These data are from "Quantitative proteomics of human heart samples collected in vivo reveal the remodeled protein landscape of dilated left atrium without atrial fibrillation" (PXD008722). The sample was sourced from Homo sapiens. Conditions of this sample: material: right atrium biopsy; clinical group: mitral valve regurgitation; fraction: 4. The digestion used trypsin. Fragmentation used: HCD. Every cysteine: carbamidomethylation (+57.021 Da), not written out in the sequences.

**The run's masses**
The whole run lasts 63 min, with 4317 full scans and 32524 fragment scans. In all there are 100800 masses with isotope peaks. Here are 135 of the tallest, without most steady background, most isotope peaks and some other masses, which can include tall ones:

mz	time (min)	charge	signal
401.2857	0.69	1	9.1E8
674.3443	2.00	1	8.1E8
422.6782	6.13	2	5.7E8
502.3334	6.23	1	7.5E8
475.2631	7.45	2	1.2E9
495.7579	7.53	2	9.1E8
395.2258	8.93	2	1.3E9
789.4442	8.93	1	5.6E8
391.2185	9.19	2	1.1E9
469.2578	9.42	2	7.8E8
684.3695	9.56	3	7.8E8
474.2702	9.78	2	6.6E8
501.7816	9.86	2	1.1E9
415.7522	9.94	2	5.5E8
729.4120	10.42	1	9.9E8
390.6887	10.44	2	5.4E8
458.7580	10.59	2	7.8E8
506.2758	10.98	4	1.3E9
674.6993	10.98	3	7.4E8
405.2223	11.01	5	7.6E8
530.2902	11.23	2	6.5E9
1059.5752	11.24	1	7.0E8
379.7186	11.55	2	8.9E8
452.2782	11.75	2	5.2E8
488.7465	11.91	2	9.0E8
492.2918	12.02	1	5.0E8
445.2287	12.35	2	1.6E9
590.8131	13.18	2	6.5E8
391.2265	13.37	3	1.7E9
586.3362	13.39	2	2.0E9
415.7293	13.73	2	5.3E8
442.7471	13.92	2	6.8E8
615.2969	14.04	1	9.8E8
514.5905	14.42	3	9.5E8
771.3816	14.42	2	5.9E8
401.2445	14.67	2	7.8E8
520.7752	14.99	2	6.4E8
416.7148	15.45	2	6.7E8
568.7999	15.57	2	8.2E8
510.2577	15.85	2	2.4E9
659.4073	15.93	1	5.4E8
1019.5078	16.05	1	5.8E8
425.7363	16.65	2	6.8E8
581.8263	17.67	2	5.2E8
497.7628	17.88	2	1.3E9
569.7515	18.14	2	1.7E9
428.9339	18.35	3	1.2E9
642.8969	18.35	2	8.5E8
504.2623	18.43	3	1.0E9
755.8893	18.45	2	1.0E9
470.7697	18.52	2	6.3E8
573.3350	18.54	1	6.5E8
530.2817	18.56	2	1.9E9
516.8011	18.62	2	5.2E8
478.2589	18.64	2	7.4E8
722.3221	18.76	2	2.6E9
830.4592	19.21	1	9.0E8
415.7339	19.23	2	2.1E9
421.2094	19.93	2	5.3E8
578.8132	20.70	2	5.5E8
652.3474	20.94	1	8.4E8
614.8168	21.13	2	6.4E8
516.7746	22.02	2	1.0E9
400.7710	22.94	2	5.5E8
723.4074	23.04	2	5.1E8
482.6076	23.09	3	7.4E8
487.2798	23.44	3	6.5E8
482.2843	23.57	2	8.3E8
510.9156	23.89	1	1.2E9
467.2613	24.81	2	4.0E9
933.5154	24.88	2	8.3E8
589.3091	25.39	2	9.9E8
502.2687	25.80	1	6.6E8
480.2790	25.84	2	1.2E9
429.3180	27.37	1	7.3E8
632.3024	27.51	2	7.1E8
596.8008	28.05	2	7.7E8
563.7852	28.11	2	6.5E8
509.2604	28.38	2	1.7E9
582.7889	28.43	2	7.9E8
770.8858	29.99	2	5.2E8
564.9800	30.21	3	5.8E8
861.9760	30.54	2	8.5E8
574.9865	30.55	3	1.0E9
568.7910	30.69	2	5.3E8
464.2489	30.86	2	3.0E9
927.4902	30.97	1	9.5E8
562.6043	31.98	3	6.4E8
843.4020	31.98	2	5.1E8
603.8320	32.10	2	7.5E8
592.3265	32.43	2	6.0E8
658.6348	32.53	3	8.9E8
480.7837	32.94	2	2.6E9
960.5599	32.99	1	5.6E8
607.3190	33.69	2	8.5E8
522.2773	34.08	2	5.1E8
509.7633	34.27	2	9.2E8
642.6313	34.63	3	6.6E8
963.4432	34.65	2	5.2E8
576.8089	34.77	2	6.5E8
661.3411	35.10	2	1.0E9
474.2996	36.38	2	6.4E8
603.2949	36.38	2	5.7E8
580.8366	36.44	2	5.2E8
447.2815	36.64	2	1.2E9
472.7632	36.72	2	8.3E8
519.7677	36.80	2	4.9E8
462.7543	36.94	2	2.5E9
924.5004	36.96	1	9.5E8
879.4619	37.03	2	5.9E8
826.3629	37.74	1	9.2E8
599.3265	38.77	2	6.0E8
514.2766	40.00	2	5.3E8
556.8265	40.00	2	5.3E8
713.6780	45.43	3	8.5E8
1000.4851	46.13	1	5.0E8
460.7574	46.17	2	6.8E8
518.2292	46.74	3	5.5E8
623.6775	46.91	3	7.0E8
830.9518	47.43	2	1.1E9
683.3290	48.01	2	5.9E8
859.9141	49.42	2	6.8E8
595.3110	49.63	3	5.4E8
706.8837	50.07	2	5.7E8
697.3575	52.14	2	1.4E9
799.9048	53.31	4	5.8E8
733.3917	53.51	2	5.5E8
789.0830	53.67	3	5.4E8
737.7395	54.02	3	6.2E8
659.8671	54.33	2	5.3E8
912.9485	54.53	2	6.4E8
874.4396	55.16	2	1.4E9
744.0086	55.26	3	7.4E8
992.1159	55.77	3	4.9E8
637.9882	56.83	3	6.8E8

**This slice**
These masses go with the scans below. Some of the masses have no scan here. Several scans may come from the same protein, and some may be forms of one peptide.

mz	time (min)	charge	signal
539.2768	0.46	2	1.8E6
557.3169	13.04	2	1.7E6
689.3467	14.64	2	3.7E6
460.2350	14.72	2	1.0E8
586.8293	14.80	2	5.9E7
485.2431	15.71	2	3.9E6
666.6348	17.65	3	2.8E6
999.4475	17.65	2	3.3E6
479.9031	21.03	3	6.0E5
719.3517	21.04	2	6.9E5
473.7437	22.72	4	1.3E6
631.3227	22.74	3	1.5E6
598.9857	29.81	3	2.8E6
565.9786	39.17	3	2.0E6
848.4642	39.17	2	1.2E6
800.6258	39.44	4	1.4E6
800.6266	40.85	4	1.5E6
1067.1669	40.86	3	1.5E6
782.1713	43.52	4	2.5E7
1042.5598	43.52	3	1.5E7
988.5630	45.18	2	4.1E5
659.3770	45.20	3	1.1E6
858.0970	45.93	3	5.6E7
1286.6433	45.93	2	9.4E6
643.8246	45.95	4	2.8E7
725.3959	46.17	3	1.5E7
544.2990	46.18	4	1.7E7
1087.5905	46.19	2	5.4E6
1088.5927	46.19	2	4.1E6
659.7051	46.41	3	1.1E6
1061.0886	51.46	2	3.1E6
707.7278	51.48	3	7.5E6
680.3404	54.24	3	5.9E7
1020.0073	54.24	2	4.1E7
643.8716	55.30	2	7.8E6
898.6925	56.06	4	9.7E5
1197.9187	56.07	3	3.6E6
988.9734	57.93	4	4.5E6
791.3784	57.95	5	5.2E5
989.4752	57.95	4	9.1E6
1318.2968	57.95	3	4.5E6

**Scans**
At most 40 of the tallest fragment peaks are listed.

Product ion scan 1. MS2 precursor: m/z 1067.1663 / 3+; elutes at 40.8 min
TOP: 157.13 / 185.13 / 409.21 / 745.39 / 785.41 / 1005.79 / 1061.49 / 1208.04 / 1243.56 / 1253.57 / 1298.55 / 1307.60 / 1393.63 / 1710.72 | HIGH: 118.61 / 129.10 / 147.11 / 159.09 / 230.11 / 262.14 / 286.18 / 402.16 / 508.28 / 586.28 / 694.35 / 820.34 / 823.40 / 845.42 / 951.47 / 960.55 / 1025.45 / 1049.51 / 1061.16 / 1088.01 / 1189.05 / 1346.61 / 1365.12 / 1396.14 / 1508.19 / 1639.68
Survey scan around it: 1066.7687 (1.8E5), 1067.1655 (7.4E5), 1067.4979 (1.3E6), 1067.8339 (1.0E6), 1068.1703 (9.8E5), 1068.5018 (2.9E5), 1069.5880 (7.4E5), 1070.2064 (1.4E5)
Call: AITQGN[+0.9840]KAPARPAPDAPEDTGDSDEWVFDK - near certain
Source protein: Myosin-binding protein C, cardiac-type (MYBPC3, Q14896)
Fragment ions:
147.11 → y1 +K
262.14 → y2 +D
409.21 → y3 +F
508.28 → y4 +V
694.35 → y5 +W
823.40 → y6 +E
1025.45 → y8 +SD
1298.55 → y11 +TGD
1639.68 → y14 +PED
820.34 → y14^2+
1710.72 → y15 +A
1208.04 → y22^2+
1243.56 → y23^2+ +A
1307.60 → y24^2+ +K
1365.12 → y25^2+ +N[+0.9840]
1393.63 → y26^2+ +G
1508.19 → y28^2+ +TQ
1005.79 → y28^3+
185.13 → b2 +AI
286.18 → b3 +T
586.28 → b6 +QGN[+0.9840]
785.41 → b8 +KA
745.39 → b15^2+
951.47 → b19^2+
1088.01 → b22^2+ +TGD
1189.05 → b24^2+ +SD
1253.57 → b25^2+ +E
1346.61 → b26^2+ +W
1396.14 → b27^2+ +V
129.10 → y1-H2O
157.13 → a2
1061.16 → prec-H2O^3+
1061.49 → prec-NH3^3+
230.11 → TQ internal
402.16 → TQGN[+0.9840] internal
159.09 → imm W

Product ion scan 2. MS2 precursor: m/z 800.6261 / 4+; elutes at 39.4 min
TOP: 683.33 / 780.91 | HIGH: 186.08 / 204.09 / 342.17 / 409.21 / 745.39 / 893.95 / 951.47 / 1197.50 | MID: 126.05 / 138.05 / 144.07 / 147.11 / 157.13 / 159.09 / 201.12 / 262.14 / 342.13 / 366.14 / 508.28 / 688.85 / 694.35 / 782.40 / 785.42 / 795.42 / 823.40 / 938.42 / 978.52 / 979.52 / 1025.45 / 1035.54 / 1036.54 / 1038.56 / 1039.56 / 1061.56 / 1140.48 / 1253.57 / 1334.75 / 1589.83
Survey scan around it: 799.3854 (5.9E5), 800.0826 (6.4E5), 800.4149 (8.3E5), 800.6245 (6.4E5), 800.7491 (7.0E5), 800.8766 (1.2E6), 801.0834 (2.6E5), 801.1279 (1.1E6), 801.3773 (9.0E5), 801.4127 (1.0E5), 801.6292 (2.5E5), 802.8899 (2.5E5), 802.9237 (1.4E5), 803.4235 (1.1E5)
The same neutral mass as scan 1, in a different charge state. Shared peaks include that scan's b25^2+, y1, y2, y3, y4, y5, y6 and y8.
Call: AITQGN[+0.9840]KAPARPAPDAPEDTGDSDEWVFDK - likely; else AITQ[+0.9840]GNKAPARPAPDAPEDTGDSDEWVFDK - long shot
Source protein: Myosin-binding protein C, cardiac-type (MYBPC3, Q14896)
Fragment ions (best match):
147.11 → y1 +K
262.14 → y2 +D
409.21 → y3 +F
508.28 → y4 +V
694.35 → y5 +W
823.40 → y6 +E
938.42 → y7 +D
1025.45 → y8 +S
1140.48 → y9 +D
1197.50 → y10 +G
785.42 → b8
745.39 → b15^2+
780.91 → b16^2+ +A
893.95 → b18^2+ +PE
951.47 → b19^2+ +D
1253.57 → b25^2+
157.13 → a2
342.13 → PED internal
159.09 → imm W

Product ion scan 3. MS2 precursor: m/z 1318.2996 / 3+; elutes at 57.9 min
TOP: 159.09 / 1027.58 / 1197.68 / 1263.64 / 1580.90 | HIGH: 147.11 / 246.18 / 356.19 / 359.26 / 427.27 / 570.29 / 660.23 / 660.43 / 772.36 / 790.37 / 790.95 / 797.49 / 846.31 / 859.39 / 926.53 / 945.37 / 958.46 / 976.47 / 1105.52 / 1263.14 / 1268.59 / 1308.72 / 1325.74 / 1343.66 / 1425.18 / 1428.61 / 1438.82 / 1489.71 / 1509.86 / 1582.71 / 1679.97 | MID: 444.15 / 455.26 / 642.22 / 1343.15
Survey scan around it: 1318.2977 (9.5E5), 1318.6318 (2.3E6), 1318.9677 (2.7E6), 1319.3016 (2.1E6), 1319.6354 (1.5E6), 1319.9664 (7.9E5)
Call: VGAGGLDGYSVEYCPEGCSEWVAALQGLTEHTSILVK - near certain
Source protein: Myosin-binding protein C, cardiac-type (MYBPC3, Q14896)
Fragment ions:
147.11 → y1 +K
246.18 → y2 +V
359.26 → y3 +L
660.43 → y6 +TSI
797.49 → y7 +H
926.53 → y8 +E
1027.58 → y9 +T
1197.68 → y11 +GL
1325.74 → y12 +Q
1438.82 → y13 +L
1509.86 → y14 +A
1580.90 → y15 +A
790.95 → y15^2+
1679.97 → y16 +V
1263.14 → y23^2+
1343.15 → y24^2+ +C
455.26 → b6
570.29 → b7 +D
790.37 → b9 +GY
976.47 → b11 +SV
1105.52 → b12 +E
1268.59 → b13 +Y
1428.61 → b14 +C
1308.72 → y12-NH3
772.36 → b9-H2O
859.39 → b10-H2O
958.46 → b11-H2O
427.27 → a6
444.15 → CPEG internal
660.23 → PEGCSE internal
159.09 → imm W
1263.64 → y23^2+ 13C
1343.66 → y24^2+ 13C

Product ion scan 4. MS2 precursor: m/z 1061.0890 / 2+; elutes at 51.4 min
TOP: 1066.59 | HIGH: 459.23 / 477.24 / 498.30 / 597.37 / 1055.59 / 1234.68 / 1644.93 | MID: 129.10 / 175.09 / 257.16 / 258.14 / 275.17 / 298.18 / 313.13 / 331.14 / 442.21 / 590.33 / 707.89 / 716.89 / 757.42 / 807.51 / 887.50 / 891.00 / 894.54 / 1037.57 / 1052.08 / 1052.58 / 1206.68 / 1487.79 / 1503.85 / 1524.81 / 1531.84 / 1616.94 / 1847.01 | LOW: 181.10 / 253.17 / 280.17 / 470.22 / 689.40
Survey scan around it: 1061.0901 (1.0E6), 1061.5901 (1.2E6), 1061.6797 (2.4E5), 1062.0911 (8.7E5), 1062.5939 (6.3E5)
Call: LRLDVPISGDPAPTVIW[+15.9949]QK - very likely
Source protein: Myosin-binding protein C, cardiac-type (MYBPC3, Q14896)
Fragment ions:
275.17 → y2 +QK
477.24 → y3 +W[+15.9949]
590.33 → y4 +I
689.40 → y5 +V
887.50 → y7 +PT
1055.59 → y9 +PA
1524.81 → y14
498.30 → b4
597.37 → b5 +V
807.51 → b7 +PI
894.54 → b8 +S
1066.59 → b10 +GD
1234.68 → b12 +PA
716.89 → b14^2+ +PT
1531.84 → b15 +V
1644.93 → b16 +I
1847.01 → b17 +W[+15.9949]
129.10 → y1-H2O
257.16 → y2-H2O
258.14 → y2-NH3
459.23 → y3-H2O
1037.57 → y9-H2O
253.17 → b2-NH3
707.89 → b14-H2O^2+
757.42 → b15-H2O^2+
1206.68 → a12
1503.85 → a15
1616.94 → a16
1052.08 → prec-H2O^2+
1052.58 → prec-NH3^2+
280.17 → PIS-H2O internal
298.18 → PIS internal
331.14 → W[+15.9949]Q internal
470.22 → PISGD internal

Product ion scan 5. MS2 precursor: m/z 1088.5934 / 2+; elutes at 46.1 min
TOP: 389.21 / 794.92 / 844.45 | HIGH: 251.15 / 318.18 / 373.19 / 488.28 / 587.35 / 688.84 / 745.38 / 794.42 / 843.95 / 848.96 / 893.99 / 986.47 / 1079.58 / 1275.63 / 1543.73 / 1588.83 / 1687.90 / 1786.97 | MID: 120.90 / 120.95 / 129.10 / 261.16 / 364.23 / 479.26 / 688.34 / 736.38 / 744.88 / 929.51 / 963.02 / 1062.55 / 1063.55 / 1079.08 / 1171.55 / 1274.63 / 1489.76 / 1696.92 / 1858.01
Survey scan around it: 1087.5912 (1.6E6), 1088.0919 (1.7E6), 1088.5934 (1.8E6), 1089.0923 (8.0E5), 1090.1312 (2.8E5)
Call: IHLDCPGRIPDTIVVVAGNK isolated at M+2 - near certain
Source protein: Myosin-binding protein C, cardiac-type (MYBPC3, Q14896)
Fragment ions:
261.16 → y2 +NK
318.18 → y3 +G
389.21 → y4 +A
488.28 → y5 +V
587.35 → y6 +V
251.15 → b2 +IH
364.23 → b3 +L
479.26 → b4 +D
1062.55 → b9
1274.63 → b11 +PD
688.34 → b12^2+ +T
744.88 → b13^2+ +I
794.42 → b14^2+ +V
843.95 → b15^2+ +V
129.10 → y1-H2O
1079.08 → prec-NH3^2+
688.84 → b12^2+ 13C
745.38 → b13^2+ 13C
794.92 → b14^2+ 13C
844.45 → b15^2+ 13C
1063.55 → b9 13C
1079.58 → prec-NH3^2+ 13C
1275.63 → b11 13C

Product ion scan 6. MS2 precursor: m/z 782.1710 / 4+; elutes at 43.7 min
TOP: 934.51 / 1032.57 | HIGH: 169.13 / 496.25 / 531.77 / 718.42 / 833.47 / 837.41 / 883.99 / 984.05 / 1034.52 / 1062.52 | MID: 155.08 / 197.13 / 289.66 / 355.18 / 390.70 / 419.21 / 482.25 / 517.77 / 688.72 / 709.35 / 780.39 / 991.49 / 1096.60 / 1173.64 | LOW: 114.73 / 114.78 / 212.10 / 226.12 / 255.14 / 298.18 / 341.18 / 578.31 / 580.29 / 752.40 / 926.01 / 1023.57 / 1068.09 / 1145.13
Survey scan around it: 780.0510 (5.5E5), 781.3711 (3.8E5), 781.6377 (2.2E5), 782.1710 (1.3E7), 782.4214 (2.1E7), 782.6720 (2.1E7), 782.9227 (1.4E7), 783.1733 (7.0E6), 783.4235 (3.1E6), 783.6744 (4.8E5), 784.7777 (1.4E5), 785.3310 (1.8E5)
Call: VRAHNMAGPGAPVTTTEPVTVQEILQRPR - very likely
Source protein: Myosin-binding protein C, cardiac-type (MYBPC3, Q14896)
Fragment ions:
718.42 → y12^2+
833.47 → y14^2+ +TE
883.99 → y15^2+ +T
934.51 → y16^2+ +T
984.05 → y17^2+ +V
1032.57 → y18^2+ +P
688.72 → y18^3+
1068.09 → y19^2+ +A
1096.60 → y20^2+ +G
1145.13 → y21^2+ +P
1173.64 → y22^2+ +G
578.31 → b5
289.66 → b5^2+
709.35 → b6 +M
355.18 → b6^2+
780.39 → b7 +A
390.70 → b7^2+
837.41 → b8 +G
419.21 → b8^2+
991.49 → b10 +PG
496.25 → b10^2+
1062.52 → b11 +A
531.77 → b11^2+
580.29 → b12^2+ +P
255.14 → y2-NH3
926.01 → y16-NH3^2+
1023.57 → y18-H2O^2+
752.40 → a7
1034.52 → a11
155.08 → GP internal
169.13 → PV-CO internal
197.13 → PV internal
212.10 → GPG internal
226.12 → AGP internal
298.18 → PVT internal

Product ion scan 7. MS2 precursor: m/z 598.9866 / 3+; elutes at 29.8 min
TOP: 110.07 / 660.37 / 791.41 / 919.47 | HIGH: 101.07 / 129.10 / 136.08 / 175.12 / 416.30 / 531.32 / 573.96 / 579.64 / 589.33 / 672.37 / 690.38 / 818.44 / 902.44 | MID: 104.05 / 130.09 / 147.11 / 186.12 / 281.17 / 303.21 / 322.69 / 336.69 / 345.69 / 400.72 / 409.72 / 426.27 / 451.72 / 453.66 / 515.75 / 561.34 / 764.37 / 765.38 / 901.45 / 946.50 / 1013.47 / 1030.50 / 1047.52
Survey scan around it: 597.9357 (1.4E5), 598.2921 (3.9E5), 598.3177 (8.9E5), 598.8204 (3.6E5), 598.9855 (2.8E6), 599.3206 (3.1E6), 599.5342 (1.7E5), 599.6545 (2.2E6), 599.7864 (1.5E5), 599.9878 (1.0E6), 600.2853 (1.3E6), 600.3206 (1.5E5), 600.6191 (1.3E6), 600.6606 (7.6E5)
Call: unidentified

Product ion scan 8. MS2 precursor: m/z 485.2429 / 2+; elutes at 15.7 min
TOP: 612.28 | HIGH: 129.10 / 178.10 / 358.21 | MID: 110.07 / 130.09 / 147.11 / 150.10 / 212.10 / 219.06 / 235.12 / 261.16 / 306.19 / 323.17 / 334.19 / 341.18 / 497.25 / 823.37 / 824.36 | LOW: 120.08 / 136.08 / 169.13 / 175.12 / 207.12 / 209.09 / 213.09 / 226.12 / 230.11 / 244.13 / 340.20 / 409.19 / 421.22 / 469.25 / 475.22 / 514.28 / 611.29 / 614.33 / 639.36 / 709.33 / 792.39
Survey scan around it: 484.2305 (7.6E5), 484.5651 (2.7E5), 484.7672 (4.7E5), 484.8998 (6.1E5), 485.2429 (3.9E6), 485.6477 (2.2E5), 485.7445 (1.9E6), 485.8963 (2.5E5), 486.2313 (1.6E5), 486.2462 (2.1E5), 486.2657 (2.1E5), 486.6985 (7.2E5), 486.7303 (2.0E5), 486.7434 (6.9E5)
Call: TPEFHPNK - very likely
Source protein: JmjC domain-containing protein 8 (JMJD8, Q96S16)
Fragment ions:
147.11 → y1 +K
261.16 → y2 +N
358.21 → y3 +P
475.22 → b4
612.28 → b5 +H
709.33 → b6 +P
823.37 → b7 +N
129.10 → y1-H2O
130.09 → y1-NH3
244.13 → y2-NH3
340.20 → y3-H2O
341.18 → y3-NH3
207.12 → HP-CO internal
212.10 → PN internal
235.12 → HP internal
110.07 → imm H
120.08 → imm F

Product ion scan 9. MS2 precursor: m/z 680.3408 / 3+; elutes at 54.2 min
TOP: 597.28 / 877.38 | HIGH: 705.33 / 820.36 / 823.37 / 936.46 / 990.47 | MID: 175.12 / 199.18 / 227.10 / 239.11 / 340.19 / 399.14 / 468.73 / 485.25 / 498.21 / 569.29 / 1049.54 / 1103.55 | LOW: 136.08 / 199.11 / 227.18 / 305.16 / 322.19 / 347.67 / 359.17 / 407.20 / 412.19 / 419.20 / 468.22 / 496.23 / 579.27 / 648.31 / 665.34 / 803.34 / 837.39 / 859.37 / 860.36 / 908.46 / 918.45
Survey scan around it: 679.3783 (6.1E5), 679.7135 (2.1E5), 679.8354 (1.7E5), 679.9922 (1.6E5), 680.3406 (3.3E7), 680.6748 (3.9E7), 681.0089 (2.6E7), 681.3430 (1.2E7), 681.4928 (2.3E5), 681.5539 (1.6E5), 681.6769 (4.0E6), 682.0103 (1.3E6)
Call: THCVVPELIIGN[+0.9840]GYYFR - near certain
Source protein: Myosin-binding protein C, cardiac-type (MYBPC3, Q14896)
Fragment ions:
175.12 → y1 +R
322.19 → y2 +F
485.25 → y3 +Y
648.31 → y4 +Y
705.33 → y5 +G
820.36 → y6 +N[+0.9840]
877.38 → y7 +G
990.47 → y8 +I
1103.55 → y9 +I
239.11 → b2 +TH
399.14 → b3 +C
498.21 → b4 +V
597.28 → b5 +V
347.67 → b6^2+ +P
823.37 → b7 +E
412.19 → b7^2+
936.46 → b8 +L
468.73 → b8^2+
1049.54 → b9 +I
305.16 → y2-NH3
468.22 → y3-NH3
803.34 → y6-NH3
860.36 → y7-NH3
579.27 → b5-H2O
918.45 → b8-H2O
569.29 → a5
908.46 → a8
199.11 → PE-CO internal
199.18 → LI-CO internal
227.10 → PE internal
227.18 → LI internal
340.19 → PEL internal
359.17 → CVV internal
496.23 → HCVV internal
136.08 → imm Y

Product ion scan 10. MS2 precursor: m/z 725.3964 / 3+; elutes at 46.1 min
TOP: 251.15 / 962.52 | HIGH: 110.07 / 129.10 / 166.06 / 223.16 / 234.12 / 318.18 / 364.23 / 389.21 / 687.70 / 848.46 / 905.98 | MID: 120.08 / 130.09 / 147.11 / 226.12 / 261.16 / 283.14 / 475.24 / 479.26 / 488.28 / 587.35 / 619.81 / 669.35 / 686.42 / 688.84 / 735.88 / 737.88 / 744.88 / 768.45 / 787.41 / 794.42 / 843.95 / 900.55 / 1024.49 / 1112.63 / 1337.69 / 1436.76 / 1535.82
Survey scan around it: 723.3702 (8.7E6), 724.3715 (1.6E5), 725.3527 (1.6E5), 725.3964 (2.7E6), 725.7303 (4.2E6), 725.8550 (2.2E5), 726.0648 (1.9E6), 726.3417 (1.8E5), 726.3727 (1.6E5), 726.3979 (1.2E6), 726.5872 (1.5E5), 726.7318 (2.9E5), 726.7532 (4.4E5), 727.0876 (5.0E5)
Call: IHLDCPGRIPDTIVVVAGNK - near certain
Source protein: Myosin-binding protein C, cardiac-type (MYBPC3, Q14896)
Fragment ions:
147.11 → y1 +K
261.16 → y2 +N
318.18 → y3 +G
389.21 → y4 +A
488.28 → y5 +V
587.35 → y6 +V
686.42 → y7 +V
900.55 → y9 +TI
1112.63 → y11 +PD
768.45 → y15^2+
848.46 → y16^2+ +C
905.98 → y17^2+ +D
962.52 → y18^2+ +L
687.70 → y19^3+ +H
251.15 → b2 +IH
364.23 → b3 +L
479.26 → b4 +D
475.24 → b8^2+
744.88 → b13^2+
794.42 → b14^2+ +V
843.95 → b15^2+ +V
129.10 → y1-H2O
130.09 → y1-NH3
735.88 → b13-H2O^2+
223.16 → a2
110.07 → imm H

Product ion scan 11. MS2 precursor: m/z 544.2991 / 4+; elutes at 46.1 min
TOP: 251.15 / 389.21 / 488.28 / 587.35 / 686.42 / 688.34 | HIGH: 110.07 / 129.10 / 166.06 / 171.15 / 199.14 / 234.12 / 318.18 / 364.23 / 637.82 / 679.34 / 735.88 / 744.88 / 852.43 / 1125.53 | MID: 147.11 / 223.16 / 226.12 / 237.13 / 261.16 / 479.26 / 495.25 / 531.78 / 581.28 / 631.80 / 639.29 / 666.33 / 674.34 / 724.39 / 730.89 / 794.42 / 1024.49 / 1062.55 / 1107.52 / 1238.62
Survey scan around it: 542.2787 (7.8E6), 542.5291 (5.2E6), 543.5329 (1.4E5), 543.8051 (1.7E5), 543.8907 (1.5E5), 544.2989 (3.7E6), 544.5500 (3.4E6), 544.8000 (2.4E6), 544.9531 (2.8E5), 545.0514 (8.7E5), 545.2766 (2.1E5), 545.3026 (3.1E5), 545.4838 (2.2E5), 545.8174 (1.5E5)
The same neutral mass as scan 10, at another charge and at about the same time. The peaks in common include scan 10's b14^2+, y1, y2, y3, y4, y5, y6 and y7.
Call: IHLDCPGRIPDTIVVVAGNK - near certain
Source protein: Myosin-binding protein C, cardiac-type (MYBPC3, Q14896)
Fragment ions:
147.11 → y1 +K
261.16 → y2 +N
318.18 → y3 +G
389.21 → y4 +A
488.28 → y5 +V
587.35 → y6 +V
686.42 → y7 +V
251.15 → b2 +IH
364.23 → b3 +L
479.26 → b4 +D
639.29 → b5 +C
1062.55 → b9
531.78 → b9^2+
637.82 → b11^2+ +PD
688.34 → b12^2+ +T
744.88 → b13^2+ +I
794.42 → b14^2+ +V
129.10 → y1-H2O
679.34 → b12-H2O^2+
735.88 → b13-H2O^2+
223.16 → a2
171.15 → VV-CO internal
199.14 → VV internal
110.07 → imm H

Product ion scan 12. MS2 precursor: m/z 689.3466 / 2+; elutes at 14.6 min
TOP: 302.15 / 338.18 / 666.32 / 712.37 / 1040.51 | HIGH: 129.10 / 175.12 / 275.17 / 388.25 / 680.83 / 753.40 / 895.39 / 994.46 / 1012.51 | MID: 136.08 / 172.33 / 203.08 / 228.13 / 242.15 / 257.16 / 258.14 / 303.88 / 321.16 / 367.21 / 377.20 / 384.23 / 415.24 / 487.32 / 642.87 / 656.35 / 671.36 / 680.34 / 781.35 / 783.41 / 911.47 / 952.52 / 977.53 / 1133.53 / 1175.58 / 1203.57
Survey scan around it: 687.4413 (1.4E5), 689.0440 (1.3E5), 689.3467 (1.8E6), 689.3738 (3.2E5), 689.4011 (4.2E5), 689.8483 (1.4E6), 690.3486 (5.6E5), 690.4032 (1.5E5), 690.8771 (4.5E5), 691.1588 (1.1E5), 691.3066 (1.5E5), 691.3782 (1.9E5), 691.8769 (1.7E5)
Call: LNRVNDAQEYR - near certain
Source protein: Fetuin-B (FETUB, Q9UGM5)
Fragment ions:
175.12 → y1 +R
338.18 → y2 +Y
666.32 → y5 +AQE
781.35 → y6 +D
895.39 → y7 +N
994.46 → y8 +V
228.13 → b2 +LN
384.23 → b3 +R
712.37 → b6 +VND
783.41 → b7 +A
911.47 → b8 +Q
1040.51 → b9 +E
1203.57 → b10 +Y
321.16 → y2-NH3
1133.53 → y9-NH3
367.21 → b3-NH3
1012.51 → a9
1175.58 → a10
680.34 → prec-H2O^2+
680.83 → prec-NH3^2+
136.08 → imm Y

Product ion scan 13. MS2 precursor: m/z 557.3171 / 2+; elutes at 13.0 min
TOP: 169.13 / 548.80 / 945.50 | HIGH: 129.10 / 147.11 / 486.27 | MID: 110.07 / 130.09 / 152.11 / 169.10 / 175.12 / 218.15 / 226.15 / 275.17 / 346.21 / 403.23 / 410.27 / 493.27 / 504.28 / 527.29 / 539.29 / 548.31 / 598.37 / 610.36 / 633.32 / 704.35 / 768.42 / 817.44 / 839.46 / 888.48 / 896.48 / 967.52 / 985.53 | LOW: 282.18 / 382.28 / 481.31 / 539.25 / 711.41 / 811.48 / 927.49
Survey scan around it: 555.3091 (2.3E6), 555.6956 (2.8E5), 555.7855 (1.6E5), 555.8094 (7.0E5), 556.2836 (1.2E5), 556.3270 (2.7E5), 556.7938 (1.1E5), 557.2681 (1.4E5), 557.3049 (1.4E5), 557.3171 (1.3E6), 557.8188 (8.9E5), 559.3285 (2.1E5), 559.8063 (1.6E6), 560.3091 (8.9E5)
Call: KPALFPEP[+15.9949]AK - toss-up; else KPALFP[+15.9949]EPAK - long shot
Source protein: Chromosome alignment-maintaining phosphoprotein 1 (CHAMP1, Q96JM3), if the peptide is right
Fragment ions (best match):
147.11 → y1 +K
218.15 → y2 +A
704.35 → y6
817.44 → y7 +L
888.48 → y8 +A
985.53 → y9 +P
493.27 → y9^2+
226.15 → b2 +KP
410.27 → b4 +AL
896.48 → b8
967.52 → b9 +A
129.10 → y1-H2O
130.09 → y1-NH3
382.28 → a4
548.31 → prec-H2O^2+
548.80 → prec-NH3^2+
282.18 → PAL internal

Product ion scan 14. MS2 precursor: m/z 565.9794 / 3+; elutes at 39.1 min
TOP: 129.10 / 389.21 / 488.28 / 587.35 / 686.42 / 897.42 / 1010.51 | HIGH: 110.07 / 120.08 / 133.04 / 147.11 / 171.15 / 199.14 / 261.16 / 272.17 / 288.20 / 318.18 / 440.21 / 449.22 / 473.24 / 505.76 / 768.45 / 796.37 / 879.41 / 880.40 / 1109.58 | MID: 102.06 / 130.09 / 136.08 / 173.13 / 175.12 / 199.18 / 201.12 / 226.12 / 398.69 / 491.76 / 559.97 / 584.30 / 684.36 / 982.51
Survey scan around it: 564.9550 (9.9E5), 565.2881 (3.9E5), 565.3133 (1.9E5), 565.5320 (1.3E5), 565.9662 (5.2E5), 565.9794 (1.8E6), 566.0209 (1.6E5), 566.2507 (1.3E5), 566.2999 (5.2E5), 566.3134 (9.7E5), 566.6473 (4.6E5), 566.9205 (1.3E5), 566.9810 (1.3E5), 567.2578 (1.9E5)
Against scan 11, this peptide measures about 478.25 Da lighter. Recurring here: scan 11's y1, y2, y3, y4, y5, y6 and y7. Moved by the same mass, divided by the ion's charge: scan 11's b9 to 584.30 (b5 here), b11^2+ to 398.69 (b7^2+ here), b12^2+ to 449.22 (b8^2+ here), b13^2+ to 505.76 (b9^2+ here).
Call: CPGRIPDTIVVVAGNK - near certain
Source protein: Myosin-binding protein C, cardiac-type (MYBPC3, Q14896)
Fragment ions:
147.11 → y1 +K
261.16 → y2 +N
318.18 → y3 +G
389.21 → y4 +A
488.28 → y5 +V
587.35 → y6 +V
686.42 → y7 +V
768.45 → y15^2+
584.30 → b5
796.37 → b7 +PD
398.69 → b7^2+
897.42 → b8 +T
449.22 → b8^2+
1010.51 → b9 +I
505.76 → b9^2+
1109.58 → b10 +V
129.10 → y1-H2O
130.09 → y1-NH3
879.41 → b8-H2O
880.40 → b8-NH3
440.21 → b8-H2O^2+
133.04 → a1
982.51 → a9
559.97 → prec-H2O^3+
171.15 → VV-CO internal
199.14 → VV internal

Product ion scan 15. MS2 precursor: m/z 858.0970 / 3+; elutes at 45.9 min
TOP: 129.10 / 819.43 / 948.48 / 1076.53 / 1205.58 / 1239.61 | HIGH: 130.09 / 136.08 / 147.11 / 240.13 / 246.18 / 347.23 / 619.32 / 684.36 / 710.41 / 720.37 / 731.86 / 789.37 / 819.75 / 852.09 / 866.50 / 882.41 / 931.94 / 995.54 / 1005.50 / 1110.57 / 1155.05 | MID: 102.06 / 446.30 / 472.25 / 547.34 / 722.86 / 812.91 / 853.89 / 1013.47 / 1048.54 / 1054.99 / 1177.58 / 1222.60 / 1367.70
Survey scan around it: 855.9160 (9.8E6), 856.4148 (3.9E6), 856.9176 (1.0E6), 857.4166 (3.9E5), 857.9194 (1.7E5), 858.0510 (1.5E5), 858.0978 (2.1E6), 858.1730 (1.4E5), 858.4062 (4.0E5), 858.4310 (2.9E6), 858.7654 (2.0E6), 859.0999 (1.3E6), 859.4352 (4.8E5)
Call: DRSIFTVEGAEKEDEGVYTVTVK - near certain
Source protein: Myosin-binding protein C, cardiac-type (MYBPC3, Q14896)
Fragment ions:
147.11 → y1 +K
246.18 → y2 +V
347.23 → y3 +T
446.30 → y4 +V
547.34 → y5 +T
710.41 → y6 +Y
866.50 → y8 +GV
995.54 → y9 +E
1110.57 → y10 +D
1239.61 → y11 +E
1367.70 → y12 +K
684.36 → y12^2+
812.91 → y15^2+ +GAE
819.75 → y22^3+
472.25 → b4
619.32 → b5 +F
720.37 → b6 +T
819.43 → b7 +V
948.48 → b8 +E
1005.50 → b9 +G
1076.53 → b10 +A
1205.58 → b11 +E
731.86 → b13^2+ +KE
789.37 → b14^2+ +D
853.89 → b15^2+ +E
882.41 → b16^2+ +G
931.94 → b17^2+ +V
1013.47 → b18^2+ +Y
129.10 → y1-H2O
130.09 → y1-NH3
722.86 → b13-H2O^2+
1054.99 → b19-H2O^2+
1155.05 → b21-H2O^2+
1048.54 → a10
1177.58 → a11
852.09 → prec-H2O^3+
102.06 → imm E
136.08 → imm Y

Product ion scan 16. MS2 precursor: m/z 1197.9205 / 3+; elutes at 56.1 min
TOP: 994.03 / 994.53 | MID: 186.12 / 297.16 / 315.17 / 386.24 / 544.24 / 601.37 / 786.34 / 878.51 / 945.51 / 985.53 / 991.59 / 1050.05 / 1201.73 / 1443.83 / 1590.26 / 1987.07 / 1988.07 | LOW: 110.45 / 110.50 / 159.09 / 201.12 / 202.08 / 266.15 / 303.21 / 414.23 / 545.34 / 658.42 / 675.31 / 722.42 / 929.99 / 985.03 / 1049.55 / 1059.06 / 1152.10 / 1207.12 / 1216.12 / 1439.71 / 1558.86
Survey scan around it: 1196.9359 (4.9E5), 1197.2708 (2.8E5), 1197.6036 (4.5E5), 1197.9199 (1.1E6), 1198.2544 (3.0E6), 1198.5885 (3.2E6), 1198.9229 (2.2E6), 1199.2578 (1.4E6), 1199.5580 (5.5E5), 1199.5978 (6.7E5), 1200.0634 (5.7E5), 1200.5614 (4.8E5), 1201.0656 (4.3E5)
Call: ISNVGEDSCTVQWEPPAYDGGQPILGYILERK - very likely
Source protein: Myosin-binding protein C, cardiac-type (MYBPC3, Q14896)
Fragment ions:
303.21 → y2 +RK
545.34 → y4 +LE
658.42 → y5 +I
878.51 → y7 +GY
991.59 → y8 +L
1201.73 → y10 +PI
601.37 → y10^2+
1443.83 → y13 +GGQ
722.42 → y13^2+
1558.86 → y14 +D
945.51 → y17^2+ +PAY
1987.07 → y18 +P
994.03 → y18^2+
201.12 → b2 +IS
315.17 → b3 +N
414.23 → b4 +V
985.03 → y18-H2O^2+
985.53 → y18-NH3^2+
1049.55 → y19-H2O^2+
1050.05 → y19-NH3^2+
1207.12 → y21-NH3^2+
297.16 → b3-H2O
386.24 → a4
202.08 → SN internal
266.15 → PPA internal
544.24 → PPAYD internal
159.09 → imm W
994.53 → y18^2+ 13C
1988.07 → y18 13C

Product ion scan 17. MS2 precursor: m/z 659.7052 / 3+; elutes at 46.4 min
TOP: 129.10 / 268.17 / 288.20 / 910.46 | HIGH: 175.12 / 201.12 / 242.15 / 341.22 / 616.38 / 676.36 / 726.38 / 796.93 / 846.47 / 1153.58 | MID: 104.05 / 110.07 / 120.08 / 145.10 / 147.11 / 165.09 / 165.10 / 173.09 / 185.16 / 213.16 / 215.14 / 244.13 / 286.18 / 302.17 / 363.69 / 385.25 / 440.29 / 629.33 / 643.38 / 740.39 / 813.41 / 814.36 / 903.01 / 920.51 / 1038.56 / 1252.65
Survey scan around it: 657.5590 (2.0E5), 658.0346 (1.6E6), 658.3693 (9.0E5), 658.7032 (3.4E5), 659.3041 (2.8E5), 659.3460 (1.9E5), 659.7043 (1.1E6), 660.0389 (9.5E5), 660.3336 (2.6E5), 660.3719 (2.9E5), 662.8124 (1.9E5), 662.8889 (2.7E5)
Call: ATLVLQVVDKPSPPQ[+0.9840]DLR - very likely
Source protein: Myosin-binding protein C, cardiac-type (MYBPC3, Q14896)
Fragment ions:
175.12 → y1 +R
288.20 → y2 +L
629.33 → y5 +PQ[+0.9840]D
726.38 → y6 +P
363.69 → y6^2+
813.41 → y7 +S
910.46 → y8 +P
1038.56 → y9 +K
1153.58 → y10 +D
1252.65 → y11 +V
676.36 → y12^2+ +V
740.39 → y13^2+ +Q
796.93 → y14^2+ +L
846.47 → y15^2+ +V
903.01 → y16^2+ +L
173.09 → b2 +AT
286.18 → b3 +L
385.25 → b4 +V
268.17 → b3-H2O
145.10 → a2
185.16 → LV-CO internal
213.16 → LV internal
215.14 → TL internal
242.15 → LQ internal
244.13 → DK internal
341.22 → VLQ internal
440.29 → VLQV internal

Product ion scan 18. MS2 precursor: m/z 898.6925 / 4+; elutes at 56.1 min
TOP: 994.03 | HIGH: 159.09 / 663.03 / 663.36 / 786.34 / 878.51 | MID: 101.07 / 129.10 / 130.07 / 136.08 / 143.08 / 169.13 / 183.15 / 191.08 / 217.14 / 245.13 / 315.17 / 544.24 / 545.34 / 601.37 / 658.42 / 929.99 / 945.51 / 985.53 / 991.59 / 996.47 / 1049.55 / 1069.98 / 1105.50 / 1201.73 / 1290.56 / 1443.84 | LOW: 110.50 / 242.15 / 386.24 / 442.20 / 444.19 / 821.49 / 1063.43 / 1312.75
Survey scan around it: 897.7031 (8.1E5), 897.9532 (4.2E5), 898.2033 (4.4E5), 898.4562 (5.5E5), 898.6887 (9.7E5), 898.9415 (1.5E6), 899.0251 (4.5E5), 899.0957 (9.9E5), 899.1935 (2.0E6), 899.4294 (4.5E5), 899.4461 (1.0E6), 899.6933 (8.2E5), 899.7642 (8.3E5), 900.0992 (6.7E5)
The same neutral mass as scan 16, in a different charge state and at about the same time. Shared peaks include that scan's y5, y7, y8, y10, y10^2+, y13, y17^2+ and y18^2+.
Call: ISNVGEDSCTVQWEPPAYDGGQPILGYILERK - very likely
Source protein: Myosin-binding protein C, cardiac-type (MYBPC3, Q14896)
Fragment ions:
545.34 → y4
658.42 → y5 +I
821.49 → y6 +Y
878.51 → y7 +G
991.59 → y8 +L
1201.73 → y10 +PI
601.37 → y10^2+
1443.84 → y13 +GGQ
945.51 → y17^2+
994.03 → y18^2+ +P
663.03 → y18^3+
315.17 → b3 +ISN
1063.43 → b10
1290.56 → b12 +VQ
129.10 → y1-H2O
1312.75 → y11-NH3
985.53 → y18-NH3^2+
1049.55 → y19-H2O^2+
444.19 → QWE internal
544.24 → PPAYD internal
101.07 → imm Q
136.08 → imm Y
159.09 → imm W
663.36 → y18^3+ 13C

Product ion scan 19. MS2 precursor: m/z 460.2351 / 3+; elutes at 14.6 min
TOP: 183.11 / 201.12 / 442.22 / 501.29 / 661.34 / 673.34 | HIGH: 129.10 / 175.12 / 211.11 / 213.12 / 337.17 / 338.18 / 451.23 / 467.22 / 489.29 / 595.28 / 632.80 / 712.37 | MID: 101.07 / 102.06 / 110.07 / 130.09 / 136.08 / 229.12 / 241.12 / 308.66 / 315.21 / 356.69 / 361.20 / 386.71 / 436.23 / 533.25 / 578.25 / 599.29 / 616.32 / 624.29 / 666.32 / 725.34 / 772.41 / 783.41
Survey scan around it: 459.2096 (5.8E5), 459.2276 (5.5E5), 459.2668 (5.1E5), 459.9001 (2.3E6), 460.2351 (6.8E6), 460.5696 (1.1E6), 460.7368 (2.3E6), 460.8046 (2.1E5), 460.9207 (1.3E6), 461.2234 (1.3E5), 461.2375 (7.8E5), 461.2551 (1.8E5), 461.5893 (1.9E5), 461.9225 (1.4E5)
Call: LNRVNDAQEYR isolated at M+1 - near certain
Source protein: Fetuin-B (FETUB, Q9UGM5)
Fragment ions:
175.12 → y1 +R
338.18 → y2 +Y
467.22 → y3 +E
595.28 → y4 +Q
666.32 → y5 +A
632.80 → y10^2+
712.37 → b6
356.69 → b6^2+
783.41 → b7 +A
578.25 → y4-NH3
624.29 → y10-NH3^2+
211.11 → b2-NH3
101.07 → imm Q
102.06 → imm E
136.08 → imm Y

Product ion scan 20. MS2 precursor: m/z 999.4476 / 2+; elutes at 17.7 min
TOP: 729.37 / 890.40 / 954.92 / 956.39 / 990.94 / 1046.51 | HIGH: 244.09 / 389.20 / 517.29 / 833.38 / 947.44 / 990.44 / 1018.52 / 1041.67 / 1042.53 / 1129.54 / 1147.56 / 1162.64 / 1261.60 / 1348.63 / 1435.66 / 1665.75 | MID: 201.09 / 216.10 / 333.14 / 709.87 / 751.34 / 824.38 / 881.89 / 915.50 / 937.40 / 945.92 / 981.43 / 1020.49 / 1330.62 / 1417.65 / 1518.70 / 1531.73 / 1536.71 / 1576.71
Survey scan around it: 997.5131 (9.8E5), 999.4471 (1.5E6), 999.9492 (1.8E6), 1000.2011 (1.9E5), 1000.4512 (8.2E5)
Call: MTRKPDSMVTNSSTENEA - near certain
Source protein: Cytoplasmic dynein 1 light intermediate chain 2 (DYNC1LI2, O43237)
Fragment ions:
333.14 → y3 +NEA
389.20 → b3 +MTR
517.29 → b4 +K
729.37 → b6 +PD
947.44 → b8 +SM
1046.51 → b9 +V
1147.56 → b10 +T
1261.60 → b11 +N
1348.63 → b12 +S
1435.66 → b13 +S
1536.71 → b14 +T
1665.75 → b15 +E
833.38 → b15^2+
890.40 → b16^2+ +N
954.92 → b17^2+ +E
201.09 → y2-H2O
1129.54 → b10-H2O
1330.62 → b12-H2O
1417.65 → b13-H2O
1518.70 → b14-H2O
824.38 → b15-H2O^2+
881.89 → b16-NH3^2+
945.92 → b17-H2O^2+
1018.52 → a9
990.44 → prec-H2O^2+
990.94 → prec-NH3^2+
216.10 → TN internal
244.09 → EN internal

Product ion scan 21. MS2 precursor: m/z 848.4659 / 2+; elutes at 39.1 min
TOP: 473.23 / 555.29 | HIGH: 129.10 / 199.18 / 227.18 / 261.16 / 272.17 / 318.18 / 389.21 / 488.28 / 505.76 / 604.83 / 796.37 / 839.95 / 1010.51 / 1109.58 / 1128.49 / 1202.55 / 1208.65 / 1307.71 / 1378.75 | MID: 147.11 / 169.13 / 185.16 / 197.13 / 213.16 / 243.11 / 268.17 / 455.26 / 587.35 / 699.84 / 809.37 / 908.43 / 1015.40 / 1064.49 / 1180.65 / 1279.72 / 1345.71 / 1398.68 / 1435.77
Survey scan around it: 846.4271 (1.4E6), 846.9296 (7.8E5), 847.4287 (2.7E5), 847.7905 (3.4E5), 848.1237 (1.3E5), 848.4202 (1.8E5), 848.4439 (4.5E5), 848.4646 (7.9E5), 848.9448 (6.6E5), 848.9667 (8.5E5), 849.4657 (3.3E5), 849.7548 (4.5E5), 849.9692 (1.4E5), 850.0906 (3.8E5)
The same neutral mass as scan 14, at another charge and at about the same time. Recurring here: scan 14's b9^2+, b10, y1, y2, y3, y4, y5 and y6.
Call: CPGRIPDTIVVVAGNK - near certain
Source protein: Myosin-binding protein C, cardiac-type (MYBPC3, Q14896)
Fragment ions:
147.11 → y1 +K
261.16 → y2 +N
318.18 → y3 +G
389.21 → y4 +A
488.28 → y5 +V
587.35 → y6 +V
796.37 → b7
1010.51 → b9 +TI
505.76 → b9^2+
1109.58 → b10 +V
555.29 → b10^2+
1208.65 → b11 +V
604.83 → b11^2+
1307.71 → b12 +V
1378.75 → b13 +A
1435.77 → b14 +G
129.10 → y1-H2O
1180.65 → a11
1279.72 → a12
839.95 → prec-NH3^2+
185.16 → IV-CO internal
213.16 → IV internal
243.11 → AGN internal

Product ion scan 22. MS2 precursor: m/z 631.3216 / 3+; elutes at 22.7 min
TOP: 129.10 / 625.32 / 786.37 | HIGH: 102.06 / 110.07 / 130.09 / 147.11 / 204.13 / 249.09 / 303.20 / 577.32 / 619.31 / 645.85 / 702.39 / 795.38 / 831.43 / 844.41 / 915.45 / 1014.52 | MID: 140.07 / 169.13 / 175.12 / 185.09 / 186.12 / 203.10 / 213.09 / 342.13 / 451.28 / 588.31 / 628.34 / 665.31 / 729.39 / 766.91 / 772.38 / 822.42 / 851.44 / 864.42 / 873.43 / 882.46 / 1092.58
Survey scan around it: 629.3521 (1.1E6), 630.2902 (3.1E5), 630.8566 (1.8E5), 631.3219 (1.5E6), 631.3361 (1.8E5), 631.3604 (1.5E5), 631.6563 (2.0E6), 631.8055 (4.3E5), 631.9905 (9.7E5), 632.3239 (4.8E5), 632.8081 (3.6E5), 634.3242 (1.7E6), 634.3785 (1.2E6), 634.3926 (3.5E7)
Call: ETEELHHDRVTLEVGK - near certain
Source protein: Endothelial differentiation-related factor 1 (EDF1, O60869)
Fragment ions:
147.11 → y1 +K
204.13 → y2 +G
303.20 → y3 +V
451.28 → y8^2+
577.32 → y10^2+ +HD
645.85 → y11^2+ +H
702.39 → y12^2+ +L
766.91 → y13^2+ +E
831.43 → y14^2+ +E
588.31 → y15^3+ +T
795.38 → b13^2+
873.43 → b15^2+ +VG
129.10 → y1-H2O
130.09 → y1-NH3
186.12 → y2-H2O
822.42 → y14-H2O^2+
213.09 → b2-H2O
342.13 → b3-H2O
665.31 → b11-H2O^2+
786.37 → b13-H2O^2+
864.42 → b15-H2O^2+
102.06 → a1
203.10 → a2
625.32 → prec-H2O^3+
110.07 → imm H

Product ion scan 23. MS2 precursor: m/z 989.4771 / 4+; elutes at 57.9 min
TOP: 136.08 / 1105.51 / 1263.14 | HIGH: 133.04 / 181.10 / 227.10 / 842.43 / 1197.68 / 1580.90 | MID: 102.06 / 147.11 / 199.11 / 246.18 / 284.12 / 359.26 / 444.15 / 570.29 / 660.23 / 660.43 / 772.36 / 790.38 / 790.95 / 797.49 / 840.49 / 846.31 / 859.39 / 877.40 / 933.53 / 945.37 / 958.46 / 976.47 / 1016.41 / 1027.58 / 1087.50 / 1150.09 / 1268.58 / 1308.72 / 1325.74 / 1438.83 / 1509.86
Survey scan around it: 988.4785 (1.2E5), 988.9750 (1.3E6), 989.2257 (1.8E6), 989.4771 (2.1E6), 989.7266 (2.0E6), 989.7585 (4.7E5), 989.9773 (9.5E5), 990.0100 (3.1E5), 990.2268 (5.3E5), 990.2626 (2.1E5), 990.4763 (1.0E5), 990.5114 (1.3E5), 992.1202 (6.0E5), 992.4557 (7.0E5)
Call: VGAGGLDGYSVEYCPEGCSEWVAALQGLTEHTSILVK isolated at M+2 - near certain
Source protein: Myosin-binding protein C, cardiac-type (MYBPC3, Q14896)
Fragment ions:
147.11 → y1 +K
246.18 → y2 +V
359.26 → y3 +L
660.43 → y6 +TSI
797.49 → y7 +H
1027.58 → y9 +TE
1197.68 → y11 +GL
1325.74 → y12 +Q
1438.83 → y13 +L
1509.86 → y14 +A
1580.90 → y15 +A
790.95 → y15^2+
840.49 → y16^2+ +V
933.53 → y17^2+ +W
1150.09 → y21^2+
1263.14 → y23^2+ +PE
842.43 → y23^3+
570.29 → b7
790.38 → b9 +GY
877.40 → b10 +S
976.47 → b11 +V
1105.51 → b12 +E
1268.58 → b13 +Y
1308.72 → y12-NH3
772.36 → b9-H2O
859.39 → b10-H2O
958.46 → b11-H2O
1087.50 → b12-H2O
199.11 → PE-CO internal
227.10 → PE internal
284.12 → PEG internal
444.15 → CPEG internal
660.23 → PEGCSE internal
102.06 → imm E
133.04 → imm C(cam)
136.08 → imm Y

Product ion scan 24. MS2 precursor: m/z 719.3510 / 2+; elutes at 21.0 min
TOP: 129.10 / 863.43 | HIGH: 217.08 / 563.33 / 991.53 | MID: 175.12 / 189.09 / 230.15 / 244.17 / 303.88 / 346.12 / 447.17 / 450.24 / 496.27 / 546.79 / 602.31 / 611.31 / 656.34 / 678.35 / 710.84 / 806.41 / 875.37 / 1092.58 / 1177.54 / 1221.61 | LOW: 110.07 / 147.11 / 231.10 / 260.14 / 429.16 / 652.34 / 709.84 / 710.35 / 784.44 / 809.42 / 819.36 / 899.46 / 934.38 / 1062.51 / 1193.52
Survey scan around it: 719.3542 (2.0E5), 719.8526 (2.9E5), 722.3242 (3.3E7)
Call: SEETKGQDIFQR - near certain
Source protein: DnaJ homolog subfamily C member 13 (DNAJC13, O75165)
Fragment ions:
175.12 → y1 +R
450.24 → y3 +FQ
563.33 → y4 +I
678.35 → y5 +D
806.41 → y6 +Q
863.43 → y7 +G
991.53 → y8 +K
496.27 → y8^2+
1092.58 → y9 +T
546.79 → y9^2+
1221.61 → y10 +E
611.31 → y10^2+
217.08 → b2 +SE
346.12 → b3 +E
447.17 → b4 +T
875.37 → b8
602.31 → y10-H2O^2+
429.16 → b4-H2O
189.09 → a2
710.35 → prec-H2O^2+
710.84 → prec-NH3^2+
230.15 → TK internal
231.10 → ET internal

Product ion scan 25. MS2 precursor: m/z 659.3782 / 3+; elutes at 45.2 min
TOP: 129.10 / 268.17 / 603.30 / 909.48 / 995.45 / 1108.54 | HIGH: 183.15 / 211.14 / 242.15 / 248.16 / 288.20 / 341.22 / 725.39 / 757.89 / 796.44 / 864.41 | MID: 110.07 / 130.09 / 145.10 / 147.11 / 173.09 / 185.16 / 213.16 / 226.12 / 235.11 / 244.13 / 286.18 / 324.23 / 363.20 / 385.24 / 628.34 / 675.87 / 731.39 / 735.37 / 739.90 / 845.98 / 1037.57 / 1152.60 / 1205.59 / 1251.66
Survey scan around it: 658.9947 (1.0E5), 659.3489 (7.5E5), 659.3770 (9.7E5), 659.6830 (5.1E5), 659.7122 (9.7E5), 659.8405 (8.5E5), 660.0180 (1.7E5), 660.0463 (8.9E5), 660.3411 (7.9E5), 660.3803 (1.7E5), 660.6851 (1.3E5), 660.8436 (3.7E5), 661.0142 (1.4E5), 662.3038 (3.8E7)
Against scan 17, this peptide measures about 0.98 Da lighter. Recurring here: that scan's b2, b3, b4 and y2. Shifted by that mass, divided by the ion's charge: scan 17's y5 to 628.34, y6 to 725.39, y6^2+ to 363.20, y8 to 909.48, y9 to 1037.57.
Call: ATLVLQVVDKPSPPQDLR - near certain
Source protein: Myosin-binding protein C, cardiac-type (MYBPC3, Q14896)
Fragment ions:
288.20 → y2 +LR
628.34 → y5 +PQD
725.39 → y6 +P
363.20 → y6^2+
909.48 → y8 +PS
1037.57 → y9 +K
1152.60 → y10 +D
1251.66 → y11 +V
675.87 → y12^2+ +V
739.90 → y13^2+ +Q
796.44 → y14^2+ +L
845.98 → y15^2+ +V
173.09 → b2 +AT
286.18 → b3 +L
385.24 → b4 +V
731.39 → y13-NH3^2+
268.17 → b3-H2O
145.10 → a2
341.22 → VLQ internal

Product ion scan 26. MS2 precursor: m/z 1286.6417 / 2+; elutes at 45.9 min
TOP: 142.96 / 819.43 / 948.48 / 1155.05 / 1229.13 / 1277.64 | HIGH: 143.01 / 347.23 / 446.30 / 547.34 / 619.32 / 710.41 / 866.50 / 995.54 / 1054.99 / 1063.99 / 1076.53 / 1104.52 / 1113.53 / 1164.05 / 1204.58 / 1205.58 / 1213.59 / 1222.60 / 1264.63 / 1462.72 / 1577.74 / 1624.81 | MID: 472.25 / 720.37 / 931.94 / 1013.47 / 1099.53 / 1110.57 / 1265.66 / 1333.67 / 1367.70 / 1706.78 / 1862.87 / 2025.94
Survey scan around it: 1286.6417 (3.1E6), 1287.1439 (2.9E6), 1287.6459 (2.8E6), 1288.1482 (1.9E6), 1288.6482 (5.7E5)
The same neutral mass as scan 15, at another charge and at about the same time. Recurring here: that scan's y3, y4, y5, y6, y8, y9, y10 and y12.
Call: DRSIFTVEGAEKEDEGVYTVTVK - near certain
Source protein: Myosin-binding protein C, cardiac-type (MYBPC3, Q14896)
Fragment ions:
347.23 → y3 +TVK
446.30 → y4 +V
547.34 → y5 +T
710.41 → y6 +Y
866.50 → y8 +GV
995.54 → y9 +E
1110.57 → y10 +D
1367.70 → y12 +KE
1624.81 → y15 +GAE
1229.13 → y22^2+
472.25 → b4
619.32 → b5 +F
720.37 → b6 +T
819.43 → b7 +V
948.48 → b8 +E
1076.53 → b10 +GA
1205.58 → b11 +E
1333.67 → b12 +K
1462.72 → b13 +E
1577.74 → b14 +D
1706.78 → b15 +E
1862.87 → b17 +GV
931.94 → b17^2+
2025.94 → b18 +Y
1013.47 → b18^2+
1063.99 → b19^2+ +T
1113.53 → b20^2+ +V
1164.05 → b21^2+ +T
1213.59 → b22^2+ +V
1054.99 → b19-H2O^2+
1104.52 → b20-H2O^2+
1155.05 → b21-H2O^2+
1204.58 → b22-H2O^2+
1277.64 → prec-H2O^2+

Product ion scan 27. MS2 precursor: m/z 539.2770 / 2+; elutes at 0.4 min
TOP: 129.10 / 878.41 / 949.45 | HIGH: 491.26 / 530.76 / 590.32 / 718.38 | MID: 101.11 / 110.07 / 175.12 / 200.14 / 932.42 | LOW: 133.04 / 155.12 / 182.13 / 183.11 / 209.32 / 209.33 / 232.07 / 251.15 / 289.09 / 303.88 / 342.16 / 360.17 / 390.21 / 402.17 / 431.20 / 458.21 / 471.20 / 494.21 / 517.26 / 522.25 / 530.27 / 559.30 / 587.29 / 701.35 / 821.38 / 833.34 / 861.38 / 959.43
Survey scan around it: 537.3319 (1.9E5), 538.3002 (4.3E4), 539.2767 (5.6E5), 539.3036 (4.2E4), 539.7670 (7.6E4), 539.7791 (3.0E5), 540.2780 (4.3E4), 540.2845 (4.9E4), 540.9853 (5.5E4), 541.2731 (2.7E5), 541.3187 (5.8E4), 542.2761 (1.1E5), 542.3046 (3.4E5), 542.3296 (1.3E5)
Call: KACQVTQSR - near certain
Source protein: Dr1-associated corepressor (DRAP1, Q14919)
Fragment ions:
175.12 → y1 +R
390.21 → y3 +QS
491.26 → y4 +T
590.32 → y5 +V
718.38 → y6 +Q
878.41 → y7 +C
949.45 → y8 +A
200.14 → b2 +KA
360.17 → b3 +C
587.29 → b5 +QV
701.35 → y6-NH3
861.38 → y7-NH3
431.20 → y7-NH3^2+
932.42 → y8-NH3
182.13 → b2-H2O
183.11 → b2-NH3
342.16 → b3-H2O
471.20 → b4-NH3
101.11 → a1
559.30 → a5
530.27 → prec-H2O^2+
530.76 → prec-NH3^2+
232.07 → AC internal
289.09 → CQ internal
133.04 → imm C(cam)

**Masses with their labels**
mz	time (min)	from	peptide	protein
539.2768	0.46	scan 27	KACQVTQSR	DRAP1
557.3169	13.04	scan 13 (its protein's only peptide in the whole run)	KPALFPEP[+15.9949]AK (only a guess)	CHAMP1, if the peptide is right (rests on one peptide)
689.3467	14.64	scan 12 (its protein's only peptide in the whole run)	LNRVNDAQEYR	FETUB (rests on one peptide)
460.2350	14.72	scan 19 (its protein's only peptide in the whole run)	LNRVNDAQEYR isolated at M+1	FETUB (rests on one peptide)
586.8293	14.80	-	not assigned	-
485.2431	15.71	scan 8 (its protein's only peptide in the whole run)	TPEFHPNK	JMJD8 (rests on one peptide)
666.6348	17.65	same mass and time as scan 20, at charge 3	MTRKPDSMVTNSSTENEA	DYNC1LI2
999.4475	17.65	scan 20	MTRKPDSMVTNSSTENEA	DYNC1LI2
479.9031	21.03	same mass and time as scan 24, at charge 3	SEETKGQDIFQR	DNAJC13
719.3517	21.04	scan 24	SEETKGQDIFQR	DNAJC13
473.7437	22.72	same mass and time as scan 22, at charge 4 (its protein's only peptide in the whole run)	ETEELHHDRVTLEVGK	EDF1 (rests on one peptide)
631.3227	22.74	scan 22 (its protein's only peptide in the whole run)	ETEELHHDRVTLEVGK	EDF1 (rests on one peptide)
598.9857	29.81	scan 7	not assigned	-
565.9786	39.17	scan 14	CPGRIPDTIVVVAGNK	MYBPC3
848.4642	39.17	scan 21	CPGRIPDTIVVVAGNK	MYBPC3
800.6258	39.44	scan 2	AITQGN[+0.9840]KAPARPAPDAPEDTGDSDEWVFDK (site uncertain)	MYBPC3
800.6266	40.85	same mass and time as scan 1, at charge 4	AITQGN[+0.9840]KAPARPAPDAPEDTGDSDEWVFDK	MYBPC3
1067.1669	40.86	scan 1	AITQGN[+0.9840]KAPARPAPDAPEDTGDSDEWVFDK	MYBPC3
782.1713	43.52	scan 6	VRAHNMAGPGAPVTTTEPVTVQEILQRPR	MYBPC3
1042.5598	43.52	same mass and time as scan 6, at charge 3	VRAHNMAGPGAPVTTTEPVTVQEILQRPR	MYBPC3
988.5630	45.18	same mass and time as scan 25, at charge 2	ATLVLQVVDKPSPPQDLR	MYBPC3
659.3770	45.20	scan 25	ATLVLQVVDKPSPPQDLR	MYBPC3
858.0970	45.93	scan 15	DRSIFTVEGAEKEDEGVYTVTVK	MYBPC3
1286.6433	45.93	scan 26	DRSIFTVEGAEKEDEGVYTVTVK	MYBPC3
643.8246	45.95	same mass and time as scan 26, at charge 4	DRSIFTVEGAEKEDEGVYTVTVK	MYBPC3
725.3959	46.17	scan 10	IHLDCPGRIPDTIVVVAGNK	MYBPC3
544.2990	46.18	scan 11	IHLDCPGRIPDTIVVVAGNK	MYBPC3
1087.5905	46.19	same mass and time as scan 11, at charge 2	IHLDCPGRIPDTIVVVAGNK	MYBPC3
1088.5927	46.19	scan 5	IHLDCPGRIPDTIVVVAGNK isolated at M+2	MYBPC3
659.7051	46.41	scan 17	ATLVLQVVDKPSPPQ[+0.9840]DLR	MYBPC3
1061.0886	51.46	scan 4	LRLDVPISGDPAPTVIW[+15.9949]QK	MYBPC3
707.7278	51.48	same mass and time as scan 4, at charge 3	LRLDVPISGDPAPTVIW[+15.9949]QK	MYBPC3
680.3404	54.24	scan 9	THCVVPELIIGN[+0.9840]GYYFR	MYBPC3
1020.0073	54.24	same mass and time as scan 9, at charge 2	THCVVPELIIGN[+0.9840]GYYFR	MYBPC3
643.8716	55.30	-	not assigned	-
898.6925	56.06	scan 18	ISNVGEDSCTVQWEPPAYDGGQPILGYILERK	MYBPC3
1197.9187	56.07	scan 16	ISNVGEDSCTVQWEPPAYDGGQPILGYILERK	MYBPC3
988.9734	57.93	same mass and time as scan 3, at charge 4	VGAGGLDGYSVEYCPEGCSEWVAALQGLTEHTSILVK	MYBPC3
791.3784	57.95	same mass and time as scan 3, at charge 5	VGAGGLDGYSVEYCPEGCSEWVAALQGLTEHTSILVK	MYBPC3
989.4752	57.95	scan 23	VGAGGLDGYSVEYCPEGCSEWVAALQGLTEHTSILVK isolated at M+2	MYBPC3
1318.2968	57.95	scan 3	VGAGGLDGYSVEYCPEGCSEWVAALQGLTEHTSILVK	MYBPC3

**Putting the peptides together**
- Scans 1, 2, 3, 4, 5, 6, 9, 10, 11, 14, 15, 16, 17, 18, 21, 23, 25 and 26: 10 peptides of Myosin-binding protein C, cardiac-type (MYBPC3, Q14896). These scans cover residues 647-715, 732-754, 780-811, 896-932, 944-972, 1056-1073 and 1122-1138 of its 1274 residues.